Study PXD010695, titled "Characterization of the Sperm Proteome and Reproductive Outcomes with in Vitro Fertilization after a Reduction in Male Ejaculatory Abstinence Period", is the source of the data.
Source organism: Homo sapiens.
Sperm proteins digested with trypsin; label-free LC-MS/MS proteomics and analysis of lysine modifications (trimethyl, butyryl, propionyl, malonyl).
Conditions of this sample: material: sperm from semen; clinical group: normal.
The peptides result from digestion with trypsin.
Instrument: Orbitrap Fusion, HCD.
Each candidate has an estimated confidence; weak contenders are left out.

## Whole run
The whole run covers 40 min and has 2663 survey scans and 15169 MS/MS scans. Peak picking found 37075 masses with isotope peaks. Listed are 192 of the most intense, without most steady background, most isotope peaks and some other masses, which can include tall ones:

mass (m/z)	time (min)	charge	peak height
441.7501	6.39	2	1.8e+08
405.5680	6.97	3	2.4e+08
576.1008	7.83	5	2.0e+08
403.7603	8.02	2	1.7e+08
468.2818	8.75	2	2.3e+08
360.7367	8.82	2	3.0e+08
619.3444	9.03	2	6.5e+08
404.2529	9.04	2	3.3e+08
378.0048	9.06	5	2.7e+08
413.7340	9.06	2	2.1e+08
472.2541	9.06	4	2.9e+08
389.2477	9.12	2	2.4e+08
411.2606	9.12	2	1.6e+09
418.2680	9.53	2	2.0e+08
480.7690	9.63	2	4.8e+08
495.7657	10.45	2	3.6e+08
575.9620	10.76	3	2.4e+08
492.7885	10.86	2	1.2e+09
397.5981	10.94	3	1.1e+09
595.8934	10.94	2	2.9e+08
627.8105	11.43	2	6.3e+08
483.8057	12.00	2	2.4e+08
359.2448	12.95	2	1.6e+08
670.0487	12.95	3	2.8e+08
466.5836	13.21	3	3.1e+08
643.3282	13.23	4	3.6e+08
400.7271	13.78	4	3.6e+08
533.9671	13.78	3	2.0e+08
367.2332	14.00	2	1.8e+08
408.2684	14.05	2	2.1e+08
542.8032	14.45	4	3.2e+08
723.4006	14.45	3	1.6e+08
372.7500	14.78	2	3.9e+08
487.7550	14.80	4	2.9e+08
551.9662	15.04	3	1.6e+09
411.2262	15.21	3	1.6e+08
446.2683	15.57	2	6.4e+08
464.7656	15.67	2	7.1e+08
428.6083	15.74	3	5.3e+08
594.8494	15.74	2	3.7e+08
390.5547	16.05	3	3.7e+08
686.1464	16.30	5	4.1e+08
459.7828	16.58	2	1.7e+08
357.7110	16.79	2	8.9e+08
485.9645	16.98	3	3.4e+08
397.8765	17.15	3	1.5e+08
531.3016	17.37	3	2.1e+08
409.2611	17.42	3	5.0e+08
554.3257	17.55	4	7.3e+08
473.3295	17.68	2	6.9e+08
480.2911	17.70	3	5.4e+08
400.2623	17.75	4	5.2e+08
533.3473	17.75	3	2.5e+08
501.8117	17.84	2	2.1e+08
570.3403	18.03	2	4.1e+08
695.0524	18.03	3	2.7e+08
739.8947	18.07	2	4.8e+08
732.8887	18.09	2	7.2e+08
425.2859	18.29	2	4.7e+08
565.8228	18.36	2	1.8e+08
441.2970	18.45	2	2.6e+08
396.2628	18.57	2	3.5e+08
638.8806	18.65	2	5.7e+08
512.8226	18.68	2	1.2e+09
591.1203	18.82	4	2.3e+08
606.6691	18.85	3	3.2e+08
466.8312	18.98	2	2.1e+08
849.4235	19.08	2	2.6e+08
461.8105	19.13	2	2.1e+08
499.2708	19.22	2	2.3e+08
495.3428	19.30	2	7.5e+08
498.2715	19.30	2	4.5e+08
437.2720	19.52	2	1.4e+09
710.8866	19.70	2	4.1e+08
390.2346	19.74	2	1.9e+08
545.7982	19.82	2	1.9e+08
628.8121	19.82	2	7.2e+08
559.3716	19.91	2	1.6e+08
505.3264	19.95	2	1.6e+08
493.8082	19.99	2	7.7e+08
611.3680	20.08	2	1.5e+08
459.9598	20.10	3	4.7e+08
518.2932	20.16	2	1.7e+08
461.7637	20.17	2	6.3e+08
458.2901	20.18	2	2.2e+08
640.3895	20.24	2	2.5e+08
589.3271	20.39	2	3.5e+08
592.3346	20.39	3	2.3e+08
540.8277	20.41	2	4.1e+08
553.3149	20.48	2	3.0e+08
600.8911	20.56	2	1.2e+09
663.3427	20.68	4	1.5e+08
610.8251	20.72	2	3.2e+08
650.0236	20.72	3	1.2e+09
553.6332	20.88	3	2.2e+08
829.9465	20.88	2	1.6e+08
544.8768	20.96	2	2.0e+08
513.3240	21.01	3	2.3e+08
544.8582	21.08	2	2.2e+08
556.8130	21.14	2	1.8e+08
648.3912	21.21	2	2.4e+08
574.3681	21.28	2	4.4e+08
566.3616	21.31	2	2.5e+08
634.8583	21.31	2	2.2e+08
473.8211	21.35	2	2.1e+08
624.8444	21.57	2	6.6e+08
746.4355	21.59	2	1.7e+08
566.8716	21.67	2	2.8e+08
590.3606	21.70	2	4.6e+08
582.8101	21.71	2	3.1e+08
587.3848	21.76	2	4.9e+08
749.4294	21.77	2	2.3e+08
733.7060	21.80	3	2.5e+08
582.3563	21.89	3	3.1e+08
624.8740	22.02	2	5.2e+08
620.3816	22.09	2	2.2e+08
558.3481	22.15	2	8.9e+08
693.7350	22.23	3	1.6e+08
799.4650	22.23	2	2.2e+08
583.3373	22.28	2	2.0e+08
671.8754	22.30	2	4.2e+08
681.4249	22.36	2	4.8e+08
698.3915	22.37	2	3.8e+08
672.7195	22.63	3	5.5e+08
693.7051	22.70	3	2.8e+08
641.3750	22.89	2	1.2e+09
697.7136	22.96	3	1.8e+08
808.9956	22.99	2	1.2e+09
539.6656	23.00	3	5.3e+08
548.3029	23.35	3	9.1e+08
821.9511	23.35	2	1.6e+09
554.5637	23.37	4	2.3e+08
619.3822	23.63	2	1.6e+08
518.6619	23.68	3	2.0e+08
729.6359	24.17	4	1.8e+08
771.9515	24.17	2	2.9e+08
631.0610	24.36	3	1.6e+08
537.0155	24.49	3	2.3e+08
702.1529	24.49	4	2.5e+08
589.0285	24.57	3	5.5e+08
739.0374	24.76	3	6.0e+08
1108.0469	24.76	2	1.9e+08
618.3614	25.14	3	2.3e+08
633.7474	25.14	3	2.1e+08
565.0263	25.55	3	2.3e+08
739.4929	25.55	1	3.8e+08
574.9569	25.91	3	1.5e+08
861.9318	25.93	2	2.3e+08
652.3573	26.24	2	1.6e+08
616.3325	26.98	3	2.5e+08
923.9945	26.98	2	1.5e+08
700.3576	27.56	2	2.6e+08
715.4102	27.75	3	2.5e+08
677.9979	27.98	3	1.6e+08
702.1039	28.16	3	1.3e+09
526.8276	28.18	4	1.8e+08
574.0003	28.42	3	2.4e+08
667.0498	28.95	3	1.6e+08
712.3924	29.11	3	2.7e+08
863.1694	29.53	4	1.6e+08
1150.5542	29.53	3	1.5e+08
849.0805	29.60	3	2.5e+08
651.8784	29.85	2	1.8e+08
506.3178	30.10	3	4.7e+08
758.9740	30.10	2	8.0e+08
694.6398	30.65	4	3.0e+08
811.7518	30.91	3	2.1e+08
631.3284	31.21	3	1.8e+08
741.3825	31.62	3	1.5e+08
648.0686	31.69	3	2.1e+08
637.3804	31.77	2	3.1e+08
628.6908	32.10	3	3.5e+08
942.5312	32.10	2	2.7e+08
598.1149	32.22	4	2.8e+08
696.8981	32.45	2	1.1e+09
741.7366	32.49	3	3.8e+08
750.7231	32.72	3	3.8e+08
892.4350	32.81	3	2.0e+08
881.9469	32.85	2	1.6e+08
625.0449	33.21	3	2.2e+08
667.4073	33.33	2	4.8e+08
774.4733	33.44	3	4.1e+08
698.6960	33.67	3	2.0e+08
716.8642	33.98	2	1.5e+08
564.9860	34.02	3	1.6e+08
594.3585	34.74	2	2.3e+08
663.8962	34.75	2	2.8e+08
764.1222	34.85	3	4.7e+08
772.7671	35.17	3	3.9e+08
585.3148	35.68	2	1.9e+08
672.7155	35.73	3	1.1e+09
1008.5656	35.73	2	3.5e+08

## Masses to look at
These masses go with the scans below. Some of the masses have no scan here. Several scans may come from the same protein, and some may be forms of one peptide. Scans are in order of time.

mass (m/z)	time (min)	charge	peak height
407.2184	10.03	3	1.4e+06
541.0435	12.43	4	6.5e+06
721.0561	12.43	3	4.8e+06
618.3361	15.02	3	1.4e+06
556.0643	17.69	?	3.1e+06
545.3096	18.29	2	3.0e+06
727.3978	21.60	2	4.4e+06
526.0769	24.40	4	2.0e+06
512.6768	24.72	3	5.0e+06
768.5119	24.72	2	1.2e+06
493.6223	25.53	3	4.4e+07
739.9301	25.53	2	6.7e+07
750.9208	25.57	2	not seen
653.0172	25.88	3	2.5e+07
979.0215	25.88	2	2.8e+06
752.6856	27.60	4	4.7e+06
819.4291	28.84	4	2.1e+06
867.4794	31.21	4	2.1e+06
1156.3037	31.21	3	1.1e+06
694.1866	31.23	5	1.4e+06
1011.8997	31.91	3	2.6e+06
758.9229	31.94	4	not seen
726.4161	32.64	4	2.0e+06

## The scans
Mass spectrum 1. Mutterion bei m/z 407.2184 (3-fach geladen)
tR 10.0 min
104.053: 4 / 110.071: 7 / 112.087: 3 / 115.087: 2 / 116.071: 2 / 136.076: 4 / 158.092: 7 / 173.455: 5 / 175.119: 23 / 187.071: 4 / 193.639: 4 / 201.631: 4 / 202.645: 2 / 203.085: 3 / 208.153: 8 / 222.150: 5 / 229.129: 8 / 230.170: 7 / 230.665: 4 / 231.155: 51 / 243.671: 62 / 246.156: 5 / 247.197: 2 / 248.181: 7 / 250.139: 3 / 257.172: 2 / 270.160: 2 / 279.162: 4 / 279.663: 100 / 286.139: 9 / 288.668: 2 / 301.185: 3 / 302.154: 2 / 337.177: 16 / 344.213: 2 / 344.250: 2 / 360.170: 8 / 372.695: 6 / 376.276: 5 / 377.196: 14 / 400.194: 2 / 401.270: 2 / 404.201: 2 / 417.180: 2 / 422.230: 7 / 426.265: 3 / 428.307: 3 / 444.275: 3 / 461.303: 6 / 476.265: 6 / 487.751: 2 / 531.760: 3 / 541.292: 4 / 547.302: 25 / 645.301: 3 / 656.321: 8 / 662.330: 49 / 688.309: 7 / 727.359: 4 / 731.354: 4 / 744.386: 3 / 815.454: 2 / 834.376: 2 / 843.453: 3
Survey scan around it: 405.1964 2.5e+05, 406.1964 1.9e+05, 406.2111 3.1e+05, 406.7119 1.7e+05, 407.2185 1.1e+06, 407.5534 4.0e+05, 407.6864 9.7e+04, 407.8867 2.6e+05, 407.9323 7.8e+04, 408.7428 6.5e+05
Ion assignments:
| m/z | ion |
|---|---|
| 104.053 | imm. M |
| 112.087 | imm. R-NH3 |
| 158.092 | y_1-NH3 |
| 175.119 | y_1 |
| 187.071 | internal DA |
| 193.639 | b_1++ |
| 203.085 | internal MA |
| 222.150 | b_2++ |
| 229.129 | y_2-NH3 |
| 230.170 | tag ion |
| 246.156 | y_2 |
| 279.663 | b_3++ |
| 286.139 | internal DAV |
| 302.154 | internal AVM |
| 337.177 | b_4++ |
| 360.170 | y_3-NH3 |
| 372.695 | b_5++ |
| 377.196 | y_3 |
| 417.180 | internal DAVM |
| 422.230 | b_6++ |
| 426.265 | b_2-NH3 |
| 476.265 | y_4 |
| 487.751 | b_7++ |
| 541.292 | b_3-NH3 |
| 547.302 | y_5 |
| 645.301 | y_6-NH3 |
| 656.321 | b_4-NH3 |
| 662.330 | y_6 |
| 727.359 | b_5-NH3 |
| 744.386 | b_5 |
| 815.454 | a_6 |
| 834.376 | y_8 |
| 843.453 | b_6 |
Best match: (+229.16)-RGN(+0.98)DAVMAR
Reliability: 0.99
Source protein: Cytoplasmic aconitate hydratase (ACO1, P21399)

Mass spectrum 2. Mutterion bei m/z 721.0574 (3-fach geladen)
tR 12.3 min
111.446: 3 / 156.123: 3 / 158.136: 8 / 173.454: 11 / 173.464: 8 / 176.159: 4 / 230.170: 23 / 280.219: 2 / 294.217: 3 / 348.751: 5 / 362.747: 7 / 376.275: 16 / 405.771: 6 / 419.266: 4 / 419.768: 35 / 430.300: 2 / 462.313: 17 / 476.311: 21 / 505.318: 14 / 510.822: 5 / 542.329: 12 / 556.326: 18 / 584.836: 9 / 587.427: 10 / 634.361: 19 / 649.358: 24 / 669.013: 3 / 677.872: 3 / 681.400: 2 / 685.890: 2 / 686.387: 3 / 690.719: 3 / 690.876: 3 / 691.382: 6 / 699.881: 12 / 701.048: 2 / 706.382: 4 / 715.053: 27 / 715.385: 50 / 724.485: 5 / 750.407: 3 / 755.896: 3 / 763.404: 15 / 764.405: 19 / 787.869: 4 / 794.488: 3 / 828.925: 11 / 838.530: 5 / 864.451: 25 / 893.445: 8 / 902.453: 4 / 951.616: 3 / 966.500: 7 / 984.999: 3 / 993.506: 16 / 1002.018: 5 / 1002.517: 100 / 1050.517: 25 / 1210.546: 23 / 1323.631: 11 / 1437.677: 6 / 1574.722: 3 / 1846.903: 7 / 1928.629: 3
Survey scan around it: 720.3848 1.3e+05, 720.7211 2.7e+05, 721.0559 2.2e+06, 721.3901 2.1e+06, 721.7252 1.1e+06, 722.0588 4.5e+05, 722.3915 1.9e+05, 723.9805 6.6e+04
Ion assignments:
| m/z | ion |
|---|---|
| 230.170 | tag ion |
| 294.217 | b_1++ |
| 362.747 | b_2++ |
| 376.275 | y_1 |
| 419.768 | b_3++ |
| 476.311 | b_4++ |
| 505.318 | y_2 |
| 556.326 | b_5++ |
| 584.836 | b_6++ |
| 587.427 | b_1 |
| 634.361 | y_3 |
| 649.358 | b_7++ |
| 690.876 | b_8-H2O++ |
| 699.881 | b_8++ |
| 715.053 | precursor-H2O+++ |
| 715.385 | precursor-NH3+++ |
| 724.485 | b_2 |
| 755.896 | b_9-NH3++ |
| 763.404 | y_4 |
| 764.405 | b_9++ |
| 787.869 | y_11++ |
| 828.925 | b_10++ |
| 838.530 | b_3 |
| 864.451 | y_5 |
| 893.445 | b_11++ |
| 951.616 | b_4 |
| 1050.517 | y_7 |
| 1210.546 | y_8 |
| 1323.631 | y_9 |
| 1437.677 | y_10 |
| 1574.722 | y_11 |
Best match: (+229.16)-K(+229.16)HNLC(+57.02)GETEEEK(+229.16)
Reliability: 0.99
Source protein: Glutathione S-transferase Mu 1 (GSTM1, P09488) (or a close relative)

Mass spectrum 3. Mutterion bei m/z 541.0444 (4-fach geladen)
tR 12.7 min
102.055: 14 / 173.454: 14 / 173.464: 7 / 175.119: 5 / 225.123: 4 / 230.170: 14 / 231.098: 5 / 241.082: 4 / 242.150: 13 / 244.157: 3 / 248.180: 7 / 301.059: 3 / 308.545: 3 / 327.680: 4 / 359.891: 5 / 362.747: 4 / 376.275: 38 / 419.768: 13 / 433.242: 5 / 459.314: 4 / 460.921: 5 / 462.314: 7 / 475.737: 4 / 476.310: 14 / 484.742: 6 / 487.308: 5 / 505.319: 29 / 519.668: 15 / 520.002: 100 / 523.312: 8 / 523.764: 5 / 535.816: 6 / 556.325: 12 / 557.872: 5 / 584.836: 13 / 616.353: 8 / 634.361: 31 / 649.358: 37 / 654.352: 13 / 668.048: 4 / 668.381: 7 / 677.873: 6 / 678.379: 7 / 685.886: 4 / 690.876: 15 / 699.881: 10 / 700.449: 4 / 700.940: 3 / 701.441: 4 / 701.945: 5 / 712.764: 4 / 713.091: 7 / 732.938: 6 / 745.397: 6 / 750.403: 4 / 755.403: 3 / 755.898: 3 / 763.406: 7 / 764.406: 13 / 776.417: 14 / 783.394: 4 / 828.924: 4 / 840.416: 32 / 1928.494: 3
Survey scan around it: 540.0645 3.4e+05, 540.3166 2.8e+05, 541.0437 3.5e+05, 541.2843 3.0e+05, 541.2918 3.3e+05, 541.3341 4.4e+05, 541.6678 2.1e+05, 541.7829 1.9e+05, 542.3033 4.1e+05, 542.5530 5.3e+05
Same neutral mass as scan 2, at another charge and at about the same time. The peaks in common include scan 2's b_7++, b_8++, b_9++, b_10++, y_1, y_2, y_3 and y_4.
Ion assignments:
| m/z | ion |
|---|---|
| 102.055 | imm. E |
| 230.170 | tag ion |
| 231.098 | internal ET |
| 244.157 | y_2-H2O++ |
| 362.747 | b_2++ |
| 376.275 | y_1 |
| 419.768 | b_3++ |
| 433.242 | b_7+++ |
| 476.310 | b_4++ |
| 487.308 | y_2-H2O |
| 505.319 | y_2 |
| 556.325 | b_5++ |
| 584.836 | b_6++ |
| 616.353 | y_3-H2O |
| 634.361 | y_3 |
| 649.358 | b_7++ |
| 690.876 | b_8-H2O++ |
| 699.881 | b_8++ |
| 745.397 | y_4-H2O |
| 755.403 | b_9-H2O++ |
| 763.406 | y_4 |
| 764.406 | b_9++ |
| 828.924 | b_10++ |
Best match: (+229.16)-K(+229.16)HNLC(+57.02)GETEEEK(+229.16)
Reliability: 0.99
Source protein: Glutathione S-transferase Mu 1 (GSTM1, P09488) (or a close relative)

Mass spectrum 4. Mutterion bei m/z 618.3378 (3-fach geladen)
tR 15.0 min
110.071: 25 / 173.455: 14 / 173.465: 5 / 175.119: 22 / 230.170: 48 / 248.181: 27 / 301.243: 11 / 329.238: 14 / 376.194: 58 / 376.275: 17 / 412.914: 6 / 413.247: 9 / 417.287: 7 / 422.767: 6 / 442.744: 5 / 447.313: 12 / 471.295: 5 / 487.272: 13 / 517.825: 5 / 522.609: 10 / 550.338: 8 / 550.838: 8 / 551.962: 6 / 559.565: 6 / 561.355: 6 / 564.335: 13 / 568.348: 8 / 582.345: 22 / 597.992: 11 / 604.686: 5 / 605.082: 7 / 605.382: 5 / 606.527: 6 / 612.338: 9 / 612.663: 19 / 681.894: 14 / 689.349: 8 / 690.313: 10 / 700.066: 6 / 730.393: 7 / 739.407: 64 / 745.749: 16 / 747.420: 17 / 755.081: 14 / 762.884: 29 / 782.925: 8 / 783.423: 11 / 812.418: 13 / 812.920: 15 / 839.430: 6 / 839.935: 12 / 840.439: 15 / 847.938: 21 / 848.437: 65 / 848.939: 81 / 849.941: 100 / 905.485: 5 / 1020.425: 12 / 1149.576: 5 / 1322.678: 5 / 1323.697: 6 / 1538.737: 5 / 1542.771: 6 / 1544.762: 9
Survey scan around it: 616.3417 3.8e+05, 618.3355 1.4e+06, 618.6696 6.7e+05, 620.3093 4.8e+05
Ion assignments:
| m/z | ion |
|---|---|
| 175.119 | y_1 |
| 230.170 | tag ion |
| 301.243 | a_1 |
| 329.238 | b_1 |
| 376.194 | y_3 |
| 417.287 | b_3++ |
| 517.825 | b_6++ |
| 582.345 | b_7++ |
| 612.338 | precursor-H2O+++ |
| 612.663 | precursor-NH3+++ |
| 681.894 | b_9++ |
| 689.349 | y_11++ |
| 690.313 | y_6 |
| 739.407 | b_10++ |
| 762.884 | y_12++ |
| 782.925 | b_11++ |
| 783.423 | b_11++ isotope |
| 839.935 | b_12++ |
| 840.439 | b_12++ isotope |
| 1020.425 | y_10 |
Best match: (+229.16)-VFK(+229.16)GGSEAQDSNR
Reliability: 0.99
Source protein: Sperm flagellar protein 2 (SPEF2, Q9C093)

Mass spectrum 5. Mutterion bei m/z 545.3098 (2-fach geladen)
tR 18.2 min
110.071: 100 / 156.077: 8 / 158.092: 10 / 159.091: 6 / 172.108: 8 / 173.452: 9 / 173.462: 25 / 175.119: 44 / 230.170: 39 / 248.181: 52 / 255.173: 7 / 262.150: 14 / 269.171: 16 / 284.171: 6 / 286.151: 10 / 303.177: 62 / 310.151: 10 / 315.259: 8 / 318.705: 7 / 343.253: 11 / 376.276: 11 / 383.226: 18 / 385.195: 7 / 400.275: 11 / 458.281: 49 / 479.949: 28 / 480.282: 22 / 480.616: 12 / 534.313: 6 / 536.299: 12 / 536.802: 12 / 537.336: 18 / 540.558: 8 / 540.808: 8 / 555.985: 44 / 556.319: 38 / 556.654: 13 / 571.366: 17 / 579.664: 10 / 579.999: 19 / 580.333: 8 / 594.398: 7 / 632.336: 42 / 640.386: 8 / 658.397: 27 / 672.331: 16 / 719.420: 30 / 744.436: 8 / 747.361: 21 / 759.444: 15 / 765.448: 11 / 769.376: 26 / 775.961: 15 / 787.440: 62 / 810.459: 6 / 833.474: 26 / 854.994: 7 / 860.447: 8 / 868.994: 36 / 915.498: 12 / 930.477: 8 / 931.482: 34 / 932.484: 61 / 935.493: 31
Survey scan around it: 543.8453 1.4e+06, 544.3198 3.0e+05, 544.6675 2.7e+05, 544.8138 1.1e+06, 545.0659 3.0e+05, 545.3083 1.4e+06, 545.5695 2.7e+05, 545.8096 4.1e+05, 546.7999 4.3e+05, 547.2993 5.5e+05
Ion assignments:
| m/z | ion |
|---|---|
| 158.092 | y_1-NH3 |
| 175.119 | y_1 |
| 230.170 | tag ion |
| 286.151 | y_2-NH3 |
| 303.177 | y_2 |
| 315.259 | a_1 |
| 343.253 | b_1 |
| 458.281 | b_2 |
| 536.299 | precursor-H2O++ |
| 536.802 | precursor-H2O++ isotope |
| 571.366 | b_3 |
| 632.336 | y_5 |
| 640.386 | b_4-H2O |
| 658.397 | b_4 |
| 747.361 | y_6 |
| 759.444 | a_5 |
| 787.440 | b_5 |
| 915.498 | b_6 |
Best match: (+229.16)-IDLSEQR
Reliability: 0.99
Source protein: NF-kappa-B inhibitor-interacting Ras-like protein 1 (NKIRAS1, Q9NYS0)

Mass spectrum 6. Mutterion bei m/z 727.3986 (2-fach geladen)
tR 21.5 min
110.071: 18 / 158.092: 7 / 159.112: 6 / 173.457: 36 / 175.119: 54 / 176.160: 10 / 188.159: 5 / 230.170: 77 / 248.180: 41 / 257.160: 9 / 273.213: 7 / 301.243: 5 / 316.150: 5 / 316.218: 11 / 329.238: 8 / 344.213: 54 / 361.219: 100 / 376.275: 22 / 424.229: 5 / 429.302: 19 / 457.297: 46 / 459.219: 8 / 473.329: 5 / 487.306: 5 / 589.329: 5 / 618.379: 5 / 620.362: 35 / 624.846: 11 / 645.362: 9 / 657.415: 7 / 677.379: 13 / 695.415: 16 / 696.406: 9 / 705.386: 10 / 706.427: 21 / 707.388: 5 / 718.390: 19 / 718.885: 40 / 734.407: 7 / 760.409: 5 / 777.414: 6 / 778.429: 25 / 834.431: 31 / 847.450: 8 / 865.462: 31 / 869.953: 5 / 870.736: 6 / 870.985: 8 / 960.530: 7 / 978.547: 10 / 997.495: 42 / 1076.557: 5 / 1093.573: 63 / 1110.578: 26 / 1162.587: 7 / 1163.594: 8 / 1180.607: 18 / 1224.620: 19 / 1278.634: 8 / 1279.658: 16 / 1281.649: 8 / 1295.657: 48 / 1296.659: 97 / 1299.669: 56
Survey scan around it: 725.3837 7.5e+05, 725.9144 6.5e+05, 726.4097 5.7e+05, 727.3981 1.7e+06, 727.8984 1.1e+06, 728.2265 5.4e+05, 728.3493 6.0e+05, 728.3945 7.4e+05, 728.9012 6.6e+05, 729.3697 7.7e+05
Ion assignments:
| m/z | ion |
|---|---|
| 158.092 | y_1-NH3 |
| 175.119 | y_1 |
| 230.170 | tag ion |
| 257.160 | y_2-NH3 |
| 316.150 | internal SID |
| 316.218 | a_1 |
| 344.213 | b_1 |
| 361.219 | y_3 |
| 429.302 | a_2 |
| 457.297 | b_2 |
| 459.219 | y_4-NH3 |
| 589.329 | y_5 |
| 620.362 | b_3 |
| 677.379 | b_4 |
| 718.390 | precursor-H2O++ |
| 718.885 | precursor-NH3++ |
| 777.414 | y_7 |
| 778.429 | b_5 |
| 834.431 | y_8 |
| 847.450 | b_6-H2O |
| 865.462 | b_6 |
| 960.530 | b_7-H2O |
| 978.547 | b_7 |
| 997.495 | y_9 |
| 1093.573 | b_8 |
| 1110.578 | y_10 |
| 1162.587 | b_9-H2O |
| 1163.594 | b_9-H2O isotope |
| 1180.607 | b_9 |
Best match: (+229.16)-NLYGTSIDSVR
Reliability: 0.99
Source protein: Protein PALS1 (PALS1, Q8N3R9)

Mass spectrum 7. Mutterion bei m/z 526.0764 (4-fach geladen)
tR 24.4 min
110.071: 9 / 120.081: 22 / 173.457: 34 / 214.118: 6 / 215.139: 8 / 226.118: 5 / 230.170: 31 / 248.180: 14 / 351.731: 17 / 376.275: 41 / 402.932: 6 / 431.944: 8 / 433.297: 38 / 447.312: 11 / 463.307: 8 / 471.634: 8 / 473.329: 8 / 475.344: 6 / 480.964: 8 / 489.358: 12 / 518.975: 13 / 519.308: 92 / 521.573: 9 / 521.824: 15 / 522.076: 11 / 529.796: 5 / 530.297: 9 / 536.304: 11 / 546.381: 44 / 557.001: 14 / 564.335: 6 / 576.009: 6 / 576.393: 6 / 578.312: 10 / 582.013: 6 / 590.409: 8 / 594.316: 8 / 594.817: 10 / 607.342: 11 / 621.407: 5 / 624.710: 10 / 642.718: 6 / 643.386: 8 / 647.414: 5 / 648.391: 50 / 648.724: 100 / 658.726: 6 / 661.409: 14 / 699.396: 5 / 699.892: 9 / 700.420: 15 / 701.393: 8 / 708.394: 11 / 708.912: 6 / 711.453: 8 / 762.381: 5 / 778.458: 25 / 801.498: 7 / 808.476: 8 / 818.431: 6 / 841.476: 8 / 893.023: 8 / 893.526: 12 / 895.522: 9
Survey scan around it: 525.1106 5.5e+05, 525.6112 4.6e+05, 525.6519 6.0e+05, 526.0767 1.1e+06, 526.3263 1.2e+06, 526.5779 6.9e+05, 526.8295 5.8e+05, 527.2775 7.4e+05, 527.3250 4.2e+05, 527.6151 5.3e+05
Ion assignments:
| m/z | ion |
|---|---|
| 120.081 | imm. F |
| 230.170 | tag ion |
| 351.731 | b_2++ |
| 376.275 | y_1 |
| 402.932 | b_4+++ |
| 431.944 | b_5+++ |
| 433.297 | y_2 |
| 480.964 | b_6+++ |
| 519.308 | b_7+++ |
| 521.573 | precursor-H2O++++ |
| 521.824 | precursor-NH3++++ |
| 522.076 | precursor-NH3++++ isotope |
| 546.381 | y_3 |
| 557.001 | b_8+++ |
| 576.009 | b_9+++ |
| 647.414 | b_5++ |
| 661.409 | y_4 |
| 700.420 | y_8++ |
| 778.458 | b_7++ |
| 808.476 | y_5 |
Best match: (+229.16)-K(+229.16)DK(+229.16)FSFDLGK(+229.16)
Reliability: 0.99
Source protein: Peptidyl-prolyl cis-trans isomerase FKBP4 (FKBP4, Q02790)

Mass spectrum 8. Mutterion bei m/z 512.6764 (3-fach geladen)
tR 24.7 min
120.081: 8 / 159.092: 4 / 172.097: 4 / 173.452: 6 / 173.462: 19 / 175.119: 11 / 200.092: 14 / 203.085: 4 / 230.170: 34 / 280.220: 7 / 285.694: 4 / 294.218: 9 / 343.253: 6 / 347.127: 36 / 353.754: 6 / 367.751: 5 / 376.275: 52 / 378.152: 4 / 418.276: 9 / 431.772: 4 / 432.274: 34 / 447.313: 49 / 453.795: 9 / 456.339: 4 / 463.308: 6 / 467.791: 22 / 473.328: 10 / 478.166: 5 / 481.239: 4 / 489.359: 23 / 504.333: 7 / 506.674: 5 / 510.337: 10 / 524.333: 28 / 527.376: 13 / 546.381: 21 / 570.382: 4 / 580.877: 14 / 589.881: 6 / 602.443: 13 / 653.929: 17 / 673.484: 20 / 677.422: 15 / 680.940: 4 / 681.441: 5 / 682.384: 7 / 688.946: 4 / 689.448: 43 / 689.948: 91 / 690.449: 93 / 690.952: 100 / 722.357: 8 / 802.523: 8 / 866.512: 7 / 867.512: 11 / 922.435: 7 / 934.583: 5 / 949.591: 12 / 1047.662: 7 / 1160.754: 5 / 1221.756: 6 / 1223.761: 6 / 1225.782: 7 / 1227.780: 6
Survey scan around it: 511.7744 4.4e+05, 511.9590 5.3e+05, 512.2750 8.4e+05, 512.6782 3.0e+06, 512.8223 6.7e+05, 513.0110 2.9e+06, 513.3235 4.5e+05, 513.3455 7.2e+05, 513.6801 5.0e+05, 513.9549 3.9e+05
Ion assignments:
| m/z | ion |
|---|---|
| 120.081 | imm. F |
| 230.170 | tag ion |
| 294.218 | b_1++ |
| 367.751 | b_2++ |
| 376.275 | y_1 |
| 432.274 | b_3++ |
| 467.791 | b_4++ |
| 489.359 | y_2 |
| 506.674 | precursor-H2O+++ |
| 524.333 | b_5++ |
| 580.877 | b_6++ |
| 602.443 | y_3 |
| 673.484 | y_4 |
| 802.523 | y_5 |
| 934.583 | b_4 |
| 949.591 | y_6 |
| 1047.662 | b_5 |
| 1160.754 | b_6 |
Best match: (+229.16)-K(+229.16)FEALIK(+229.16)
Reliability: 0.99
Source protein: Sperm flagellar protein 2 (SPEF2, Q9C093)

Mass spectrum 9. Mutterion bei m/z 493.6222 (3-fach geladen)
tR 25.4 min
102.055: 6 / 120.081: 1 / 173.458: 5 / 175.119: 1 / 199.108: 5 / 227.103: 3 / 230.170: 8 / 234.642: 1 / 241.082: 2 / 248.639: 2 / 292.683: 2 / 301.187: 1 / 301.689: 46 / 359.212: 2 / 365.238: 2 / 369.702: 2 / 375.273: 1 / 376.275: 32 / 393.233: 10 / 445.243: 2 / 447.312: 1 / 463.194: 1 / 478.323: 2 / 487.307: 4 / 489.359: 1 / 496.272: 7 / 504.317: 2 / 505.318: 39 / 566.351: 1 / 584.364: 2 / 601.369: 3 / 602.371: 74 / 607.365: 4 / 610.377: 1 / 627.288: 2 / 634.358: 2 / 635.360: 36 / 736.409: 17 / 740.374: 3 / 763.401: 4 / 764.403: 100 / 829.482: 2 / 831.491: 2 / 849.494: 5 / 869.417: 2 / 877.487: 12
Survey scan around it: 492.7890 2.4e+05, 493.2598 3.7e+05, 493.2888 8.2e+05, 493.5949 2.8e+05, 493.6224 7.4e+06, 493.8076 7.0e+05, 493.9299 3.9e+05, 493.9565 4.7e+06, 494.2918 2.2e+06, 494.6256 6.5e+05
Ion assignments:
| m/z | ion |
|---|---|
| 102.055 | imm. E |
| 199.108 | internal PE-CO |
| 227.103 | internal PE |
| 230.170 | tag ion |
| 292.683 | y_3-H2O++ |
| 301.689 | y_3++ |
| 365.238 | a_1 |
| 376.275 | y_1 |
| 393.233 | b_1 |
| 478.323 | a_2 |
| 487.307 | y_2-H2O |
| 505.318 | y_2 |
| 584.364 | y_3-H2O |
| 602.371 | y_3 |
| 607.365 | a_3 |
| 635.360 | b_3 |
| 736.409 | a_4 |
| 764.403 | b_4 |
| 849.494 | a_5 |
| 877.487 | b_5 |
Best match: (+229.16)-YLEELPEK(+229.16)
Reliability: 0.99
Source protein: Glutathione S-transferase Mu 1 (GSTM1, P09488) (or a close relative)

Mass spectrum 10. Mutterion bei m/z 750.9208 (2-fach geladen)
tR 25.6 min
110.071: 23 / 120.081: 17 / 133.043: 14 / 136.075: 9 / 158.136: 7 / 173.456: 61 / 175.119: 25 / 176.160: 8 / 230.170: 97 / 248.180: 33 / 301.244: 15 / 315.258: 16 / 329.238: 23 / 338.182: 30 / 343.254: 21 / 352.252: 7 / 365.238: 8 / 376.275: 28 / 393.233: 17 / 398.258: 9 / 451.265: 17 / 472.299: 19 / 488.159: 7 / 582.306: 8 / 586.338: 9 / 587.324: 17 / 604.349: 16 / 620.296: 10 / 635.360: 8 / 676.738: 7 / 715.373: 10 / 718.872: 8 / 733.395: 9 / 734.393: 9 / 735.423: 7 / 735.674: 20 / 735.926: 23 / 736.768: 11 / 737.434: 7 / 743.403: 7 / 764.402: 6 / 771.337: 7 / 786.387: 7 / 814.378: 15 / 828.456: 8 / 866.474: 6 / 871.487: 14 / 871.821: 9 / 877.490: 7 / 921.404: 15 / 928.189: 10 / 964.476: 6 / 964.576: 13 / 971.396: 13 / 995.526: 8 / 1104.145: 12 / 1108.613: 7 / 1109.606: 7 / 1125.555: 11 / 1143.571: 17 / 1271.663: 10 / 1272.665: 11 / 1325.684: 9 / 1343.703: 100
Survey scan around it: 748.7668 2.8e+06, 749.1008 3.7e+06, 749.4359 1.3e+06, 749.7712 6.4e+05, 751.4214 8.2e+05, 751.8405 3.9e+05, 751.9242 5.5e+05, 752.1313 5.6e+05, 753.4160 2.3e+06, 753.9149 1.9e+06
Ion assignments:
| m/z | ion |
|---|---|
| 136.075 | imm. Y |
| 230.170 | tag ion |
| 365.238 | a_1 |
| 376.275 | y_1 |
| 393.233 | b_1 |
| 635.360 | b_3 |
| 737.434 | y_4 |
| 764.402 | b_4 |
| 866.474 | y_5 |
| 877.490 | b_5 |
| 995.526 | y_6 |
| 1108.613 | y_7 |
| 1125.555 | b_7 |
Best match: (+229.16)-YLEELPEK(+229.16), carrying a sodium ion in place of a proton (+21.982 Da) at an undetermined site
Reliability: 0.40
Source protein: Glutathione S-transferase Mu 1 (GSTM1, P09488) (or a close relative), if the peptide is right

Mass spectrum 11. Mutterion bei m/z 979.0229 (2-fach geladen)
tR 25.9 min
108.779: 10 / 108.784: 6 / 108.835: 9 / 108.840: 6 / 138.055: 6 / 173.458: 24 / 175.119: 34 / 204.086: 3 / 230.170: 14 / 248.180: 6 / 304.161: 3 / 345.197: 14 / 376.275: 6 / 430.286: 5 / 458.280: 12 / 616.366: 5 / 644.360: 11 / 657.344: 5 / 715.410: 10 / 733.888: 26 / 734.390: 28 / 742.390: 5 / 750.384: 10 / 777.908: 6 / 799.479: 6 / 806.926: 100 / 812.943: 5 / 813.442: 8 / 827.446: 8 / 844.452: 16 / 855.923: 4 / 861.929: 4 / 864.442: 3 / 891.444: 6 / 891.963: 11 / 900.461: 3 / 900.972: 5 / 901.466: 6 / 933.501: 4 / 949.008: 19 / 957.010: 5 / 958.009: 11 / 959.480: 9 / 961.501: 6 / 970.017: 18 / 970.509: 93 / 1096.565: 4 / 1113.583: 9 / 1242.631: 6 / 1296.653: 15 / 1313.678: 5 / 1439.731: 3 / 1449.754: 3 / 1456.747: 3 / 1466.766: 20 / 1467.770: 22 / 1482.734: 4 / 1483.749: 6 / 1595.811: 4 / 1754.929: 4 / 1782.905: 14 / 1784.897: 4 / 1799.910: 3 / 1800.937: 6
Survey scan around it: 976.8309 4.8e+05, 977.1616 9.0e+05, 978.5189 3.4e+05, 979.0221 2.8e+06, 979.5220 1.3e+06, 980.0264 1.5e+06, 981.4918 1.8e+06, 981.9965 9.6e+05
Ion assignments:
| m/z | ion |
|---|---|
| 175.119 | y_1 |
| 230.170 | tag ion |
| 304.161 | y_2 |
| 345.197 | b_1 |
| 430.286 | a_2 |
| 458.280 | b_2 |
| 616.366 | a_3 |
| 644.360 | b_3 |
| 657.344 | y_11++ |
| 715.410 | y_6 |
| 742.390 | b_10++ |
| 750.384 | y_12++ |
| 777.908 | b_11++ |
| 806.926 | y_13++ |
| 827.446 | b_12++ |
| 844.452 | y_7 |
| 891.963 | b_13++ |
| 959.480 | y_8 |
| 970.017 | precursor-H2O++ |
| 970.509 | precursor-NH3++ |
| 1096.565 | b_7-NH3 |
| 1113.583 | b_7 |
| 1242.631 | b_8 |
| 1296.653 | y_11-NH3 |
| 1313.678 | y_11 |
| 1482.734 | y_12-NH3 |
| 1483.749 | y_12-NH3 isotope |
| 1595.811 | y_13-NH3 |
| 1754.929 | a_13 |
| 1782.905 | b_13 |
Best match: (+229.16)-DIWPTRDEIQAVER
Reliability: 0.99
Source protein: Cytoplasmic aconitate hydratase (ACO1, P21399)

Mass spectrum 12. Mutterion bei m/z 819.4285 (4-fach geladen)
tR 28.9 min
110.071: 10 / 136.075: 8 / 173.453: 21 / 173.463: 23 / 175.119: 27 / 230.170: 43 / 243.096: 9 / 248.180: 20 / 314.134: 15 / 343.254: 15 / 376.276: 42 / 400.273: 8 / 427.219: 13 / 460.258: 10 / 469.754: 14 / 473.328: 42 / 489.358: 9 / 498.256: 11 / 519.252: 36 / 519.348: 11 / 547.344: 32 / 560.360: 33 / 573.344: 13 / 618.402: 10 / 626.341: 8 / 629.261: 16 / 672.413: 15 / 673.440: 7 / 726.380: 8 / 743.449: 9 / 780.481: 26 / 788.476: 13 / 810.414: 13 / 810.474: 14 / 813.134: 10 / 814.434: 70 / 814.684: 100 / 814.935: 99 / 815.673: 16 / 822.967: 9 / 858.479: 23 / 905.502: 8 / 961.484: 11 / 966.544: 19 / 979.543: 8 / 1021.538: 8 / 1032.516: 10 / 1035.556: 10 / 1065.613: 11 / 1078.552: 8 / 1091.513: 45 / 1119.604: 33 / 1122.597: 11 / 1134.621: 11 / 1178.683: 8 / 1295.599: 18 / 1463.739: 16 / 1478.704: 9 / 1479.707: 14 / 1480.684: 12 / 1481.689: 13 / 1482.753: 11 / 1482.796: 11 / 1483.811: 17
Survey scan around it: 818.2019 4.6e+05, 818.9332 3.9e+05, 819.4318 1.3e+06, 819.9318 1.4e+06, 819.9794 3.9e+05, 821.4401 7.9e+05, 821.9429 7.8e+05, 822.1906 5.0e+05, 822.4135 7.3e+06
Ion assignments:
| m/z | ion |
|---|---|
| 230.170 | tag ion |
| 376.276 | y_1 |
| 473.328 | y_2 |
| 560.360 | y_3 |
| 673.440 | y_4 |
| 788.476 | y_5 |
| 961.484 | b_6 |
| 1032.516 | b_7 |
Best match: (+42.01)-TAEEMK(+229.16)ATESGAQSAPLPMEGVDISPK(+229.16)
Reliability: 0.90
Source protein: Peptidyl-prolyl cis-trans isomerase FKBP4 (FKBP4, Q02790)
Probable co-eluting peptide: (+229.16)-TELVADYLQK(+229.16) (2+), giving b_2 460.258, b_3 573.344, b_4 672.413, b_5 743.449, y_4 780.481, b_6 858.479, y_6 966.544, b_7 1021.538, y_7 1065.613, b_8 1134.621

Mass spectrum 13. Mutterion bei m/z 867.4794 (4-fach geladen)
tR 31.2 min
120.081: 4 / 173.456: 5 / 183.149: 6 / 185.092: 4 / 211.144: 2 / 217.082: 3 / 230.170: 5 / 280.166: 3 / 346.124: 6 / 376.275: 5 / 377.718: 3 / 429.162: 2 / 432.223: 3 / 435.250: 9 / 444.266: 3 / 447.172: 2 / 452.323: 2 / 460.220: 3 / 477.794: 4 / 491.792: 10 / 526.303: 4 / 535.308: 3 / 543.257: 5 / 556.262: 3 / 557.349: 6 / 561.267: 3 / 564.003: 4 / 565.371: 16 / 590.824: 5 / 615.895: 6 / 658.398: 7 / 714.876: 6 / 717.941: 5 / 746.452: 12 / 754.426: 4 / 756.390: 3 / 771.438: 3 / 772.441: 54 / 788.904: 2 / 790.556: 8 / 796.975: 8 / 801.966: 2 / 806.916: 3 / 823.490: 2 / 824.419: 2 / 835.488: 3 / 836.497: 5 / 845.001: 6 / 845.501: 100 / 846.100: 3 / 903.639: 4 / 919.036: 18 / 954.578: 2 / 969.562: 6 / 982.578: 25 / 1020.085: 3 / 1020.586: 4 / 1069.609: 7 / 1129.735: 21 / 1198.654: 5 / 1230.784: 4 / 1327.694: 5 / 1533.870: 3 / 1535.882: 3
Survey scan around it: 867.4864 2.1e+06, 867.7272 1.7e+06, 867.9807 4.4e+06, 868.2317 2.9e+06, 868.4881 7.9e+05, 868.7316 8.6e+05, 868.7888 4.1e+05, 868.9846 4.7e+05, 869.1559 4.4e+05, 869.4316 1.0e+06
Ion assignments:
| m/z | ion |
|---|---|
| 120.081 | imm. F |
| 183.149 | internal PI-CO |
| 211.144 | internal PI |
| 217.082 | internal SE |
| 230.170 | tag ion |
| 346.124 | internal SEE |
| 376.275 | y_1 |
| 444.266 | b_2 |
| 447.172 | internal SEET |
| 452.323 | y_4++ |
| 460.220 | internal PTGGF |
| 556.262 | internal PISEE |
| 557.349 | b_3 |
| 561.267 | internal PTGGFT |
| 564.003 | y_12+++ |
| 565.371 | y_6++ |
| 615.895 | y_7++ |
| 658.398 | b_4 |
| 717.941 | y_9++ |
| 746.452 | y_10++ |
| 754.426 | b_5-H2O |
| 772.441 | b_5 |
| 790.556 | y_3 |
| 796.975 | y_11++ |
| 836.497 | y_12-H2O++ |
| 845.501 | y_12++ |
| 903.639 | y_4 |
| 919.036 | y_13++ |
| 954.578 | a_7 |
| 969.562 | y_14++ |
| 982.578 | b_7 |
| 1020.085 | y_15++ |
| 1020.586 | y_15++ isotope |
| 1069.609 | b_8 |
| 1129.735 | y_6 |
| 1198.654 | b_9 |
| 1230.784 | y_7 |
| 1327.694 | b_10 |
Best match: (+229.16)-DVLTNPISEETTTFPTGGFTPEIGK(+229.16)K(+229.16)
Reliability: 0.99
Source protein: Sperm equatorial segment protein 1 (SPESP1, Q6UW49)

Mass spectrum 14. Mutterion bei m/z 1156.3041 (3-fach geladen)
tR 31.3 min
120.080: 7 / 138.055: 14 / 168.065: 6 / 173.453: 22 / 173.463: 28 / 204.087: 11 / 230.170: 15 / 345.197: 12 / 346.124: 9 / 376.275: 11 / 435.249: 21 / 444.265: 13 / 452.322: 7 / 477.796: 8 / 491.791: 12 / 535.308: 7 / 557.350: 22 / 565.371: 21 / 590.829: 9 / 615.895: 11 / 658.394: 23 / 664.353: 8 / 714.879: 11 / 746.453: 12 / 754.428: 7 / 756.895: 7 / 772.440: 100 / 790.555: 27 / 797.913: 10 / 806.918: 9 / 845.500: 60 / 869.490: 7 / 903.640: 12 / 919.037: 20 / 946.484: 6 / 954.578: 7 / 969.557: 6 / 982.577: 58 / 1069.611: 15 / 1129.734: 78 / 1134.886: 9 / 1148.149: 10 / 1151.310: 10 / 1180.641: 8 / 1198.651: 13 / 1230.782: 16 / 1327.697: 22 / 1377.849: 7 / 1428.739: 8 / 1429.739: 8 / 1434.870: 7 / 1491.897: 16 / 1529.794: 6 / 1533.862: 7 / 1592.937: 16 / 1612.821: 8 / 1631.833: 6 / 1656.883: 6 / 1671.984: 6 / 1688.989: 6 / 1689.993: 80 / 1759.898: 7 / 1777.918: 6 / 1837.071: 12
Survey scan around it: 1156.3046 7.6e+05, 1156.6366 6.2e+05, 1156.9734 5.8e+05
Same neutral mass as scan 13, at another charge and at about the same time. The peaks in common include scan 13's y_6, y_6++, y_7, y_7++, y_10++, y_12++, y_13++ and y_14++.
Ion assignments:
| m/z | ion |
|---|---|
| 120.080 | imm. F |
| 230.170 | tag ion |
| 345.197 | b_1 |
| 346.124 | internal SEE |
| 376.275 | y_1 |
| 444.265 | b_2 |
| 452.322 | y_4++ |
| 557.350 | b_3 |
| 565.371 | y_6++ |
| 615.895 | y_7++ |
| 658.394 | b_4 |
| 746.453 | y_10++ |
| 754.428 | b_5-H2O |
| 772.440 | b_5 |
| 790.555 | y_3 |
| 845.500 | y_12++ |
| 869.490 | b_6 |
| 903.640 | y_4 |
| 919.037 | y_13++ |
| 954.578 | a_7 |
| 969.557 | y_14++ |
| 982.577 | b_7 |
| 1069.611 | b_8 |
| 1129.734 | y_6 |
| 1180.641 | b_9-H2O |
| 1198.651 | b_9 |
| 1230.782 | y_7 |
| 1327.697 | b_10 |
| 1377.849 | y_8 |
| 1428.739 | b_11 |
| 1429.739 | b_11 isotope |
| 1434.870 | y_9 |
| 1491.897 | y_10 |
| 1529.794 | b_12 |
| 1592.937 | y_11 |
| 1612.821 | b_13-H2O |
| 1671.984 | y_12-H2O |
| 1689.993 | y_12 |
| 1759.898 | b_14-H2O |
| 1777.918 | b_14 |
| 1837.071 | y_13 |
Best match: (+229.16)-DVLTNPISEETTTFPTGGFTPEIGK(+229.16)K(+229.16)
Reliability: 0.99
Source protein: Sperm equatorial segment protein 1 (SPESP1, Q6UW49)

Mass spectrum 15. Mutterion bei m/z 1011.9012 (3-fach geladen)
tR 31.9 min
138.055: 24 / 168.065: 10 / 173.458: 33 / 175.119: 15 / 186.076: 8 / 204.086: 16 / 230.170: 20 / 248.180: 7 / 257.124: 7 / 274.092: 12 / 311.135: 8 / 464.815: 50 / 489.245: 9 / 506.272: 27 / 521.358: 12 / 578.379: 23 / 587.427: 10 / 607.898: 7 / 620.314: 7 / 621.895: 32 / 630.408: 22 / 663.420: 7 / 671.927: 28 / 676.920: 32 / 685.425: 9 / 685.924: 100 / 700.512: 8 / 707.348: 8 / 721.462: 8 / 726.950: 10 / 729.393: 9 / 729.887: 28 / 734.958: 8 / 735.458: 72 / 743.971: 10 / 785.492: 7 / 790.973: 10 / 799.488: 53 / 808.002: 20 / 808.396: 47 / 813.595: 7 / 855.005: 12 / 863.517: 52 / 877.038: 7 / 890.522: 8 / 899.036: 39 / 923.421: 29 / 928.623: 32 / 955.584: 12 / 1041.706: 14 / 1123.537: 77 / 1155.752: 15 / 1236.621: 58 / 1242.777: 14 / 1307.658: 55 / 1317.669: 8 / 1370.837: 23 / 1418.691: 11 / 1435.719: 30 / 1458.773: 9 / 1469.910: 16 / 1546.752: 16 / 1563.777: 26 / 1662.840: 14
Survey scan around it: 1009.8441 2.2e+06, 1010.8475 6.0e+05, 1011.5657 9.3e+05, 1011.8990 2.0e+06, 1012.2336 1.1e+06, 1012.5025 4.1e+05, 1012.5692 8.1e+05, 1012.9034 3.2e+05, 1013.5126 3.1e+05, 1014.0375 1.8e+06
Ion assignments:
| m/z | ion |
|---|---|
| 175.119 | y_1 |
| 230.170 | tag ion |
| 257.124 | internal QQ |
| 464.815 | b_4++ |
| 489.245 | y_4-NH3 |
| 506.272 | y_4 |
| 521.358 | b_5++ |
| 578.379 | b_6++ |
| 587.427 | b_1 |
| 620.314 | y_5 |
| 621.895 | b_7++ |
| 676.920 | b_8-H2O++ |
| 685.924 | b_8++ |
| 700.512 | b_2 |
| 707.348 | y_6 |
| 726.950 | b_9-NH3++ |
| 735.458 | b_9++ |
| 790.973 | b_10-NH3++ |
| 799.488 | b_10++ |
| 808.396 | y_7 |
| 813.595 | b_3 |
| 855.005 | b_11-NH3++ |
| 863.517 | b_11++ |
| 890.522 | b_12-NH3++ |
| 899.036 | b_12++ |
| 923.421 | y_8 |
| 928.623 | b_4 |
| 955.584 | b_13++ |
| 1041.706 | b_5 |
| 1123.537 | y_10 |
| 1155.752 | b_6 |
| 1236.621 | y_11 |
| 1242.777 | b_7 |
| 1307.658 | y_12 |
| 1370.837 | b_8 |
| 1418.691 | y_13-NH3 |
| 1435.719 | y_13 |
| 1469.910 | b_9 |
| 1546.752 | y_14-NH3 |
| 1563.777 | y_14 |
| 1662.840 | y_15 |
Best match: (+229.16)-K(+229.16)ILDINSQVQQALLSDTSNPAYR selected as M+1
Reliability: 0.99
Source protein: Sperm equatorial segment protein 1 (SPESP1, Q6UW49)

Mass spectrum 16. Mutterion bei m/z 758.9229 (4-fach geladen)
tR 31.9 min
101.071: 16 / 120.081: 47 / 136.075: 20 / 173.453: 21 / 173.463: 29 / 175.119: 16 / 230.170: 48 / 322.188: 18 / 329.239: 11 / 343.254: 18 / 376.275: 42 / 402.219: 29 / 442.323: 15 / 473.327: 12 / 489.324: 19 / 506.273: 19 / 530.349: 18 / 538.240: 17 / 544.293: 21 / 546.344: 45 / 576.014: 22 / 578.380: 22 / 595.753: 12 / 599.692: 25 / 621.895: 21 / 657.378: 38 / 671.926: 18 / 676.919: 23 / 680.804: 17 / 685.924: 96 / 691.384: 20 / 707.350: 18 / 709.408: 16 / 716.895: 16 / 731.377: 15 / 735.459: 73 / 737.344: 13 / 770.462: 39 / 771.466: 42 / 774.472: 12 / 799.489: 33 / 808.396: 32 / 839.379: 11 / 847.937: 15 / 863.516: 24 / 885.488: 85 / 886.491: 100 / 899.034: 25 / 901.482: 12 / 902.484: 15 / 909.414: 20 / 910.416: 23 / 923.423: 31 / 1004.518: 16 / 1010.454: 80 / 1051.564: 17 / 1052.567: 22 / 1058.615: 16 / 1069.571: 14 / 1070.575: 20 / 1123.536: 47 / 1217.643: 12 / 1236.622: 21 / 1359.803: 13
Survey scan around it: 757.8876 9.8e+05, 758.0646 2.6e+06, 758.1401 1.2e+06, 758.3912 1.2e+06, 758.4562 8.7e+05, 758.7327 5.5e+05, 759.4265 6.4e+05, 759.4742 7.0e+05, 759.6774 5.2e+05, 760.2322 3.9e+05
Ion assignments:
| m/z | ion |
|---|---|
| 101.071 | imm. Q |
| 136.075 | imm. Y |
| 175.119 | y_1 |
| 230.170 | tag ion |
| 506.273 | y_4 |
| 578.380 | b_6++ |
| 621.895 | b_7++ |
| 676.919 | b_8-H2O++ |
| 685.924 | b_8++ |
| 707.350 | y_6 |
| 735.459 | b_9++ |
| 799.489 | b_10++ |
| 808.396 | y_7 |
| 863.516 | b_11++ |
| 899.034 | b_12++ |
| 923.423 | y_8 |
| 1010.454 | y_9 |
| 1123.536 | y_10 |
| 1236.622 | y_11 |
Best match: (+229.16)-K(+229.16)ILDINSQVQQALLSDTSNPAYR
Reliability: 0.99
Source protein: Sperm equatorial segment protein 1 (SPESP1, Q6UW49)

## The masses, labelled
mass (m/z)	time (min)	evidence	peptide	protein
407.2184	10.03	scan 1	(+229.16)-RGN(+0.98)DAVMAR	ACO1
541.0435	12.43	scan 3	(+229.16)-K(+229.16)HNLC(+57.02)GETEEEK(+229.16)	GSTM1 (or a close relative)
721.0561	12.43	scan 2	(+229.16)-K(+229.16)HNLC(+57.02)GETEEEK(+229.16)	GSTM1 (or a close relative)
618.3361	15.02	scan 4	(+229.16)-VFK(+229.16)GGSEAQDSNR	SPEF2
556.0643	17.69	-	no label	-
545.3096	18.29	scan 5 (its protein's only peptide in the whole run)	(+229.16)-IDLSEQR	NKIRAS1 (rests on one peptide)
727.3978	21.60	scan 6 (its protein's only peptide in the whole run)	(+229.16)-NLYGTSIDSVR	PALS1 (rests on one peptide)
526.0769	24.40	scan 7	(+229.16)-K(+229.16)DK(+229.16)FSFDLGK(+229.16)	FKBP4
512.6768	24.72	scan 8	(+229.16)-K(+229.16)FEALIK(+229.16)	SPEF2
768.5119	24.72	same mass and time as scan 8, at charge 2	(+229.16)-K(+229.16)FEALIK(+229.16)	SPEF2
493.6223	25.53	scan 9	(+229.16)-YLEELPEK(+229.16)	GSTM1 (or a close relative)
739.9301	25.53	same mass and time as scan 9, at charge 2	(+229.16)-YLEELPEK(+229.16)	GSTM1 (or a close relative)
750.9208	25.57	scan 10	(+229.16)-YLEELPEK(+229.16) plus a sodium ion in place of a proton (+21.982 Da), site not determined (only a guess)	GSTM1 (or a close relative), if the peptide is right
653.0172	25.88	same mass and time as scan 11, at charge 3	(+229.16)-DIWPTRDEIQAVER	ACO1
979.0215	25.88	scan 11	(+229.16)-DIWPTRDEIQAVER	ACO1
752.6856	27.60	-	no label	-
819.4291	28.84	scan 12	(+42.01)-TAEEMK(+229.16)ATESGAQSAPLPMEGVDISPK(+229.16)	FKBP4
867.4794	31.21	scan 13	(+229.16)-DVLTNPISEETTTFPTGGFTPEIGK(+229.16)K(+229.16)	SPESP1
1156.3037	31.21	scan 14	(+229.16)-DVLTNPISEETTTFPTGGFTPEIGK(+229.16)K(+229.16)	SPESP1
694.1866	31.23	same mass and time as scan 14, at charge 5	(+229.16)-DVLTNPISEETTTFPTGGFTPEIGK(+229.16)K(+229.16)	SPESP1
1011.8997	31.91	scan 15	(+229.16)-K(+229.16)ILDINSQVQQALLSDTSNPAYR selected as M+1	SPESP1
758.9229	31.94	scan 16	(+229.16)-K(+229.16)ILDINSQVQQALLSDTSNPAYR	SPESP1
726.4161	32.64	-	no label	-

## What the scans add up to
- Scans 1 and 11: 2 peptides of Cytoplasmic aconitate hydratase (ACO1, P21399). These scans cover residues 588-601 and 713-721 of its 889 residues.
- Scans 2, 3 and 9: 2 peptides of Glutathione S-transferase Mu 1 (GSTM1, P09488). These scans cover residues 83-94 and 127-134 of its 218 residues. Each could also come from a close relative. Scan 10 may belong here too.
- Scans 4 and 8: 2 peptides of Sperm flagellar protein 2 (SPEF2, Q9C093). These scans cover residues 250-256 and 1727-1739 of its 1822 residues.
- Scans 7 and 12: 2 peptides of Peptidyl-prolyl cis-trans isomerase FKBP4 (FKBP4, Q02790). These scans cover residues 2-28 and 74-83 of its 459 residues.
- Scans 13, 14, 15 and 16: 2 peptides of Sperm equatorial segment protein 1 (SPESP1, Q6UW49). These scans cover residues 88-113 and 229-251 of its 350 residues.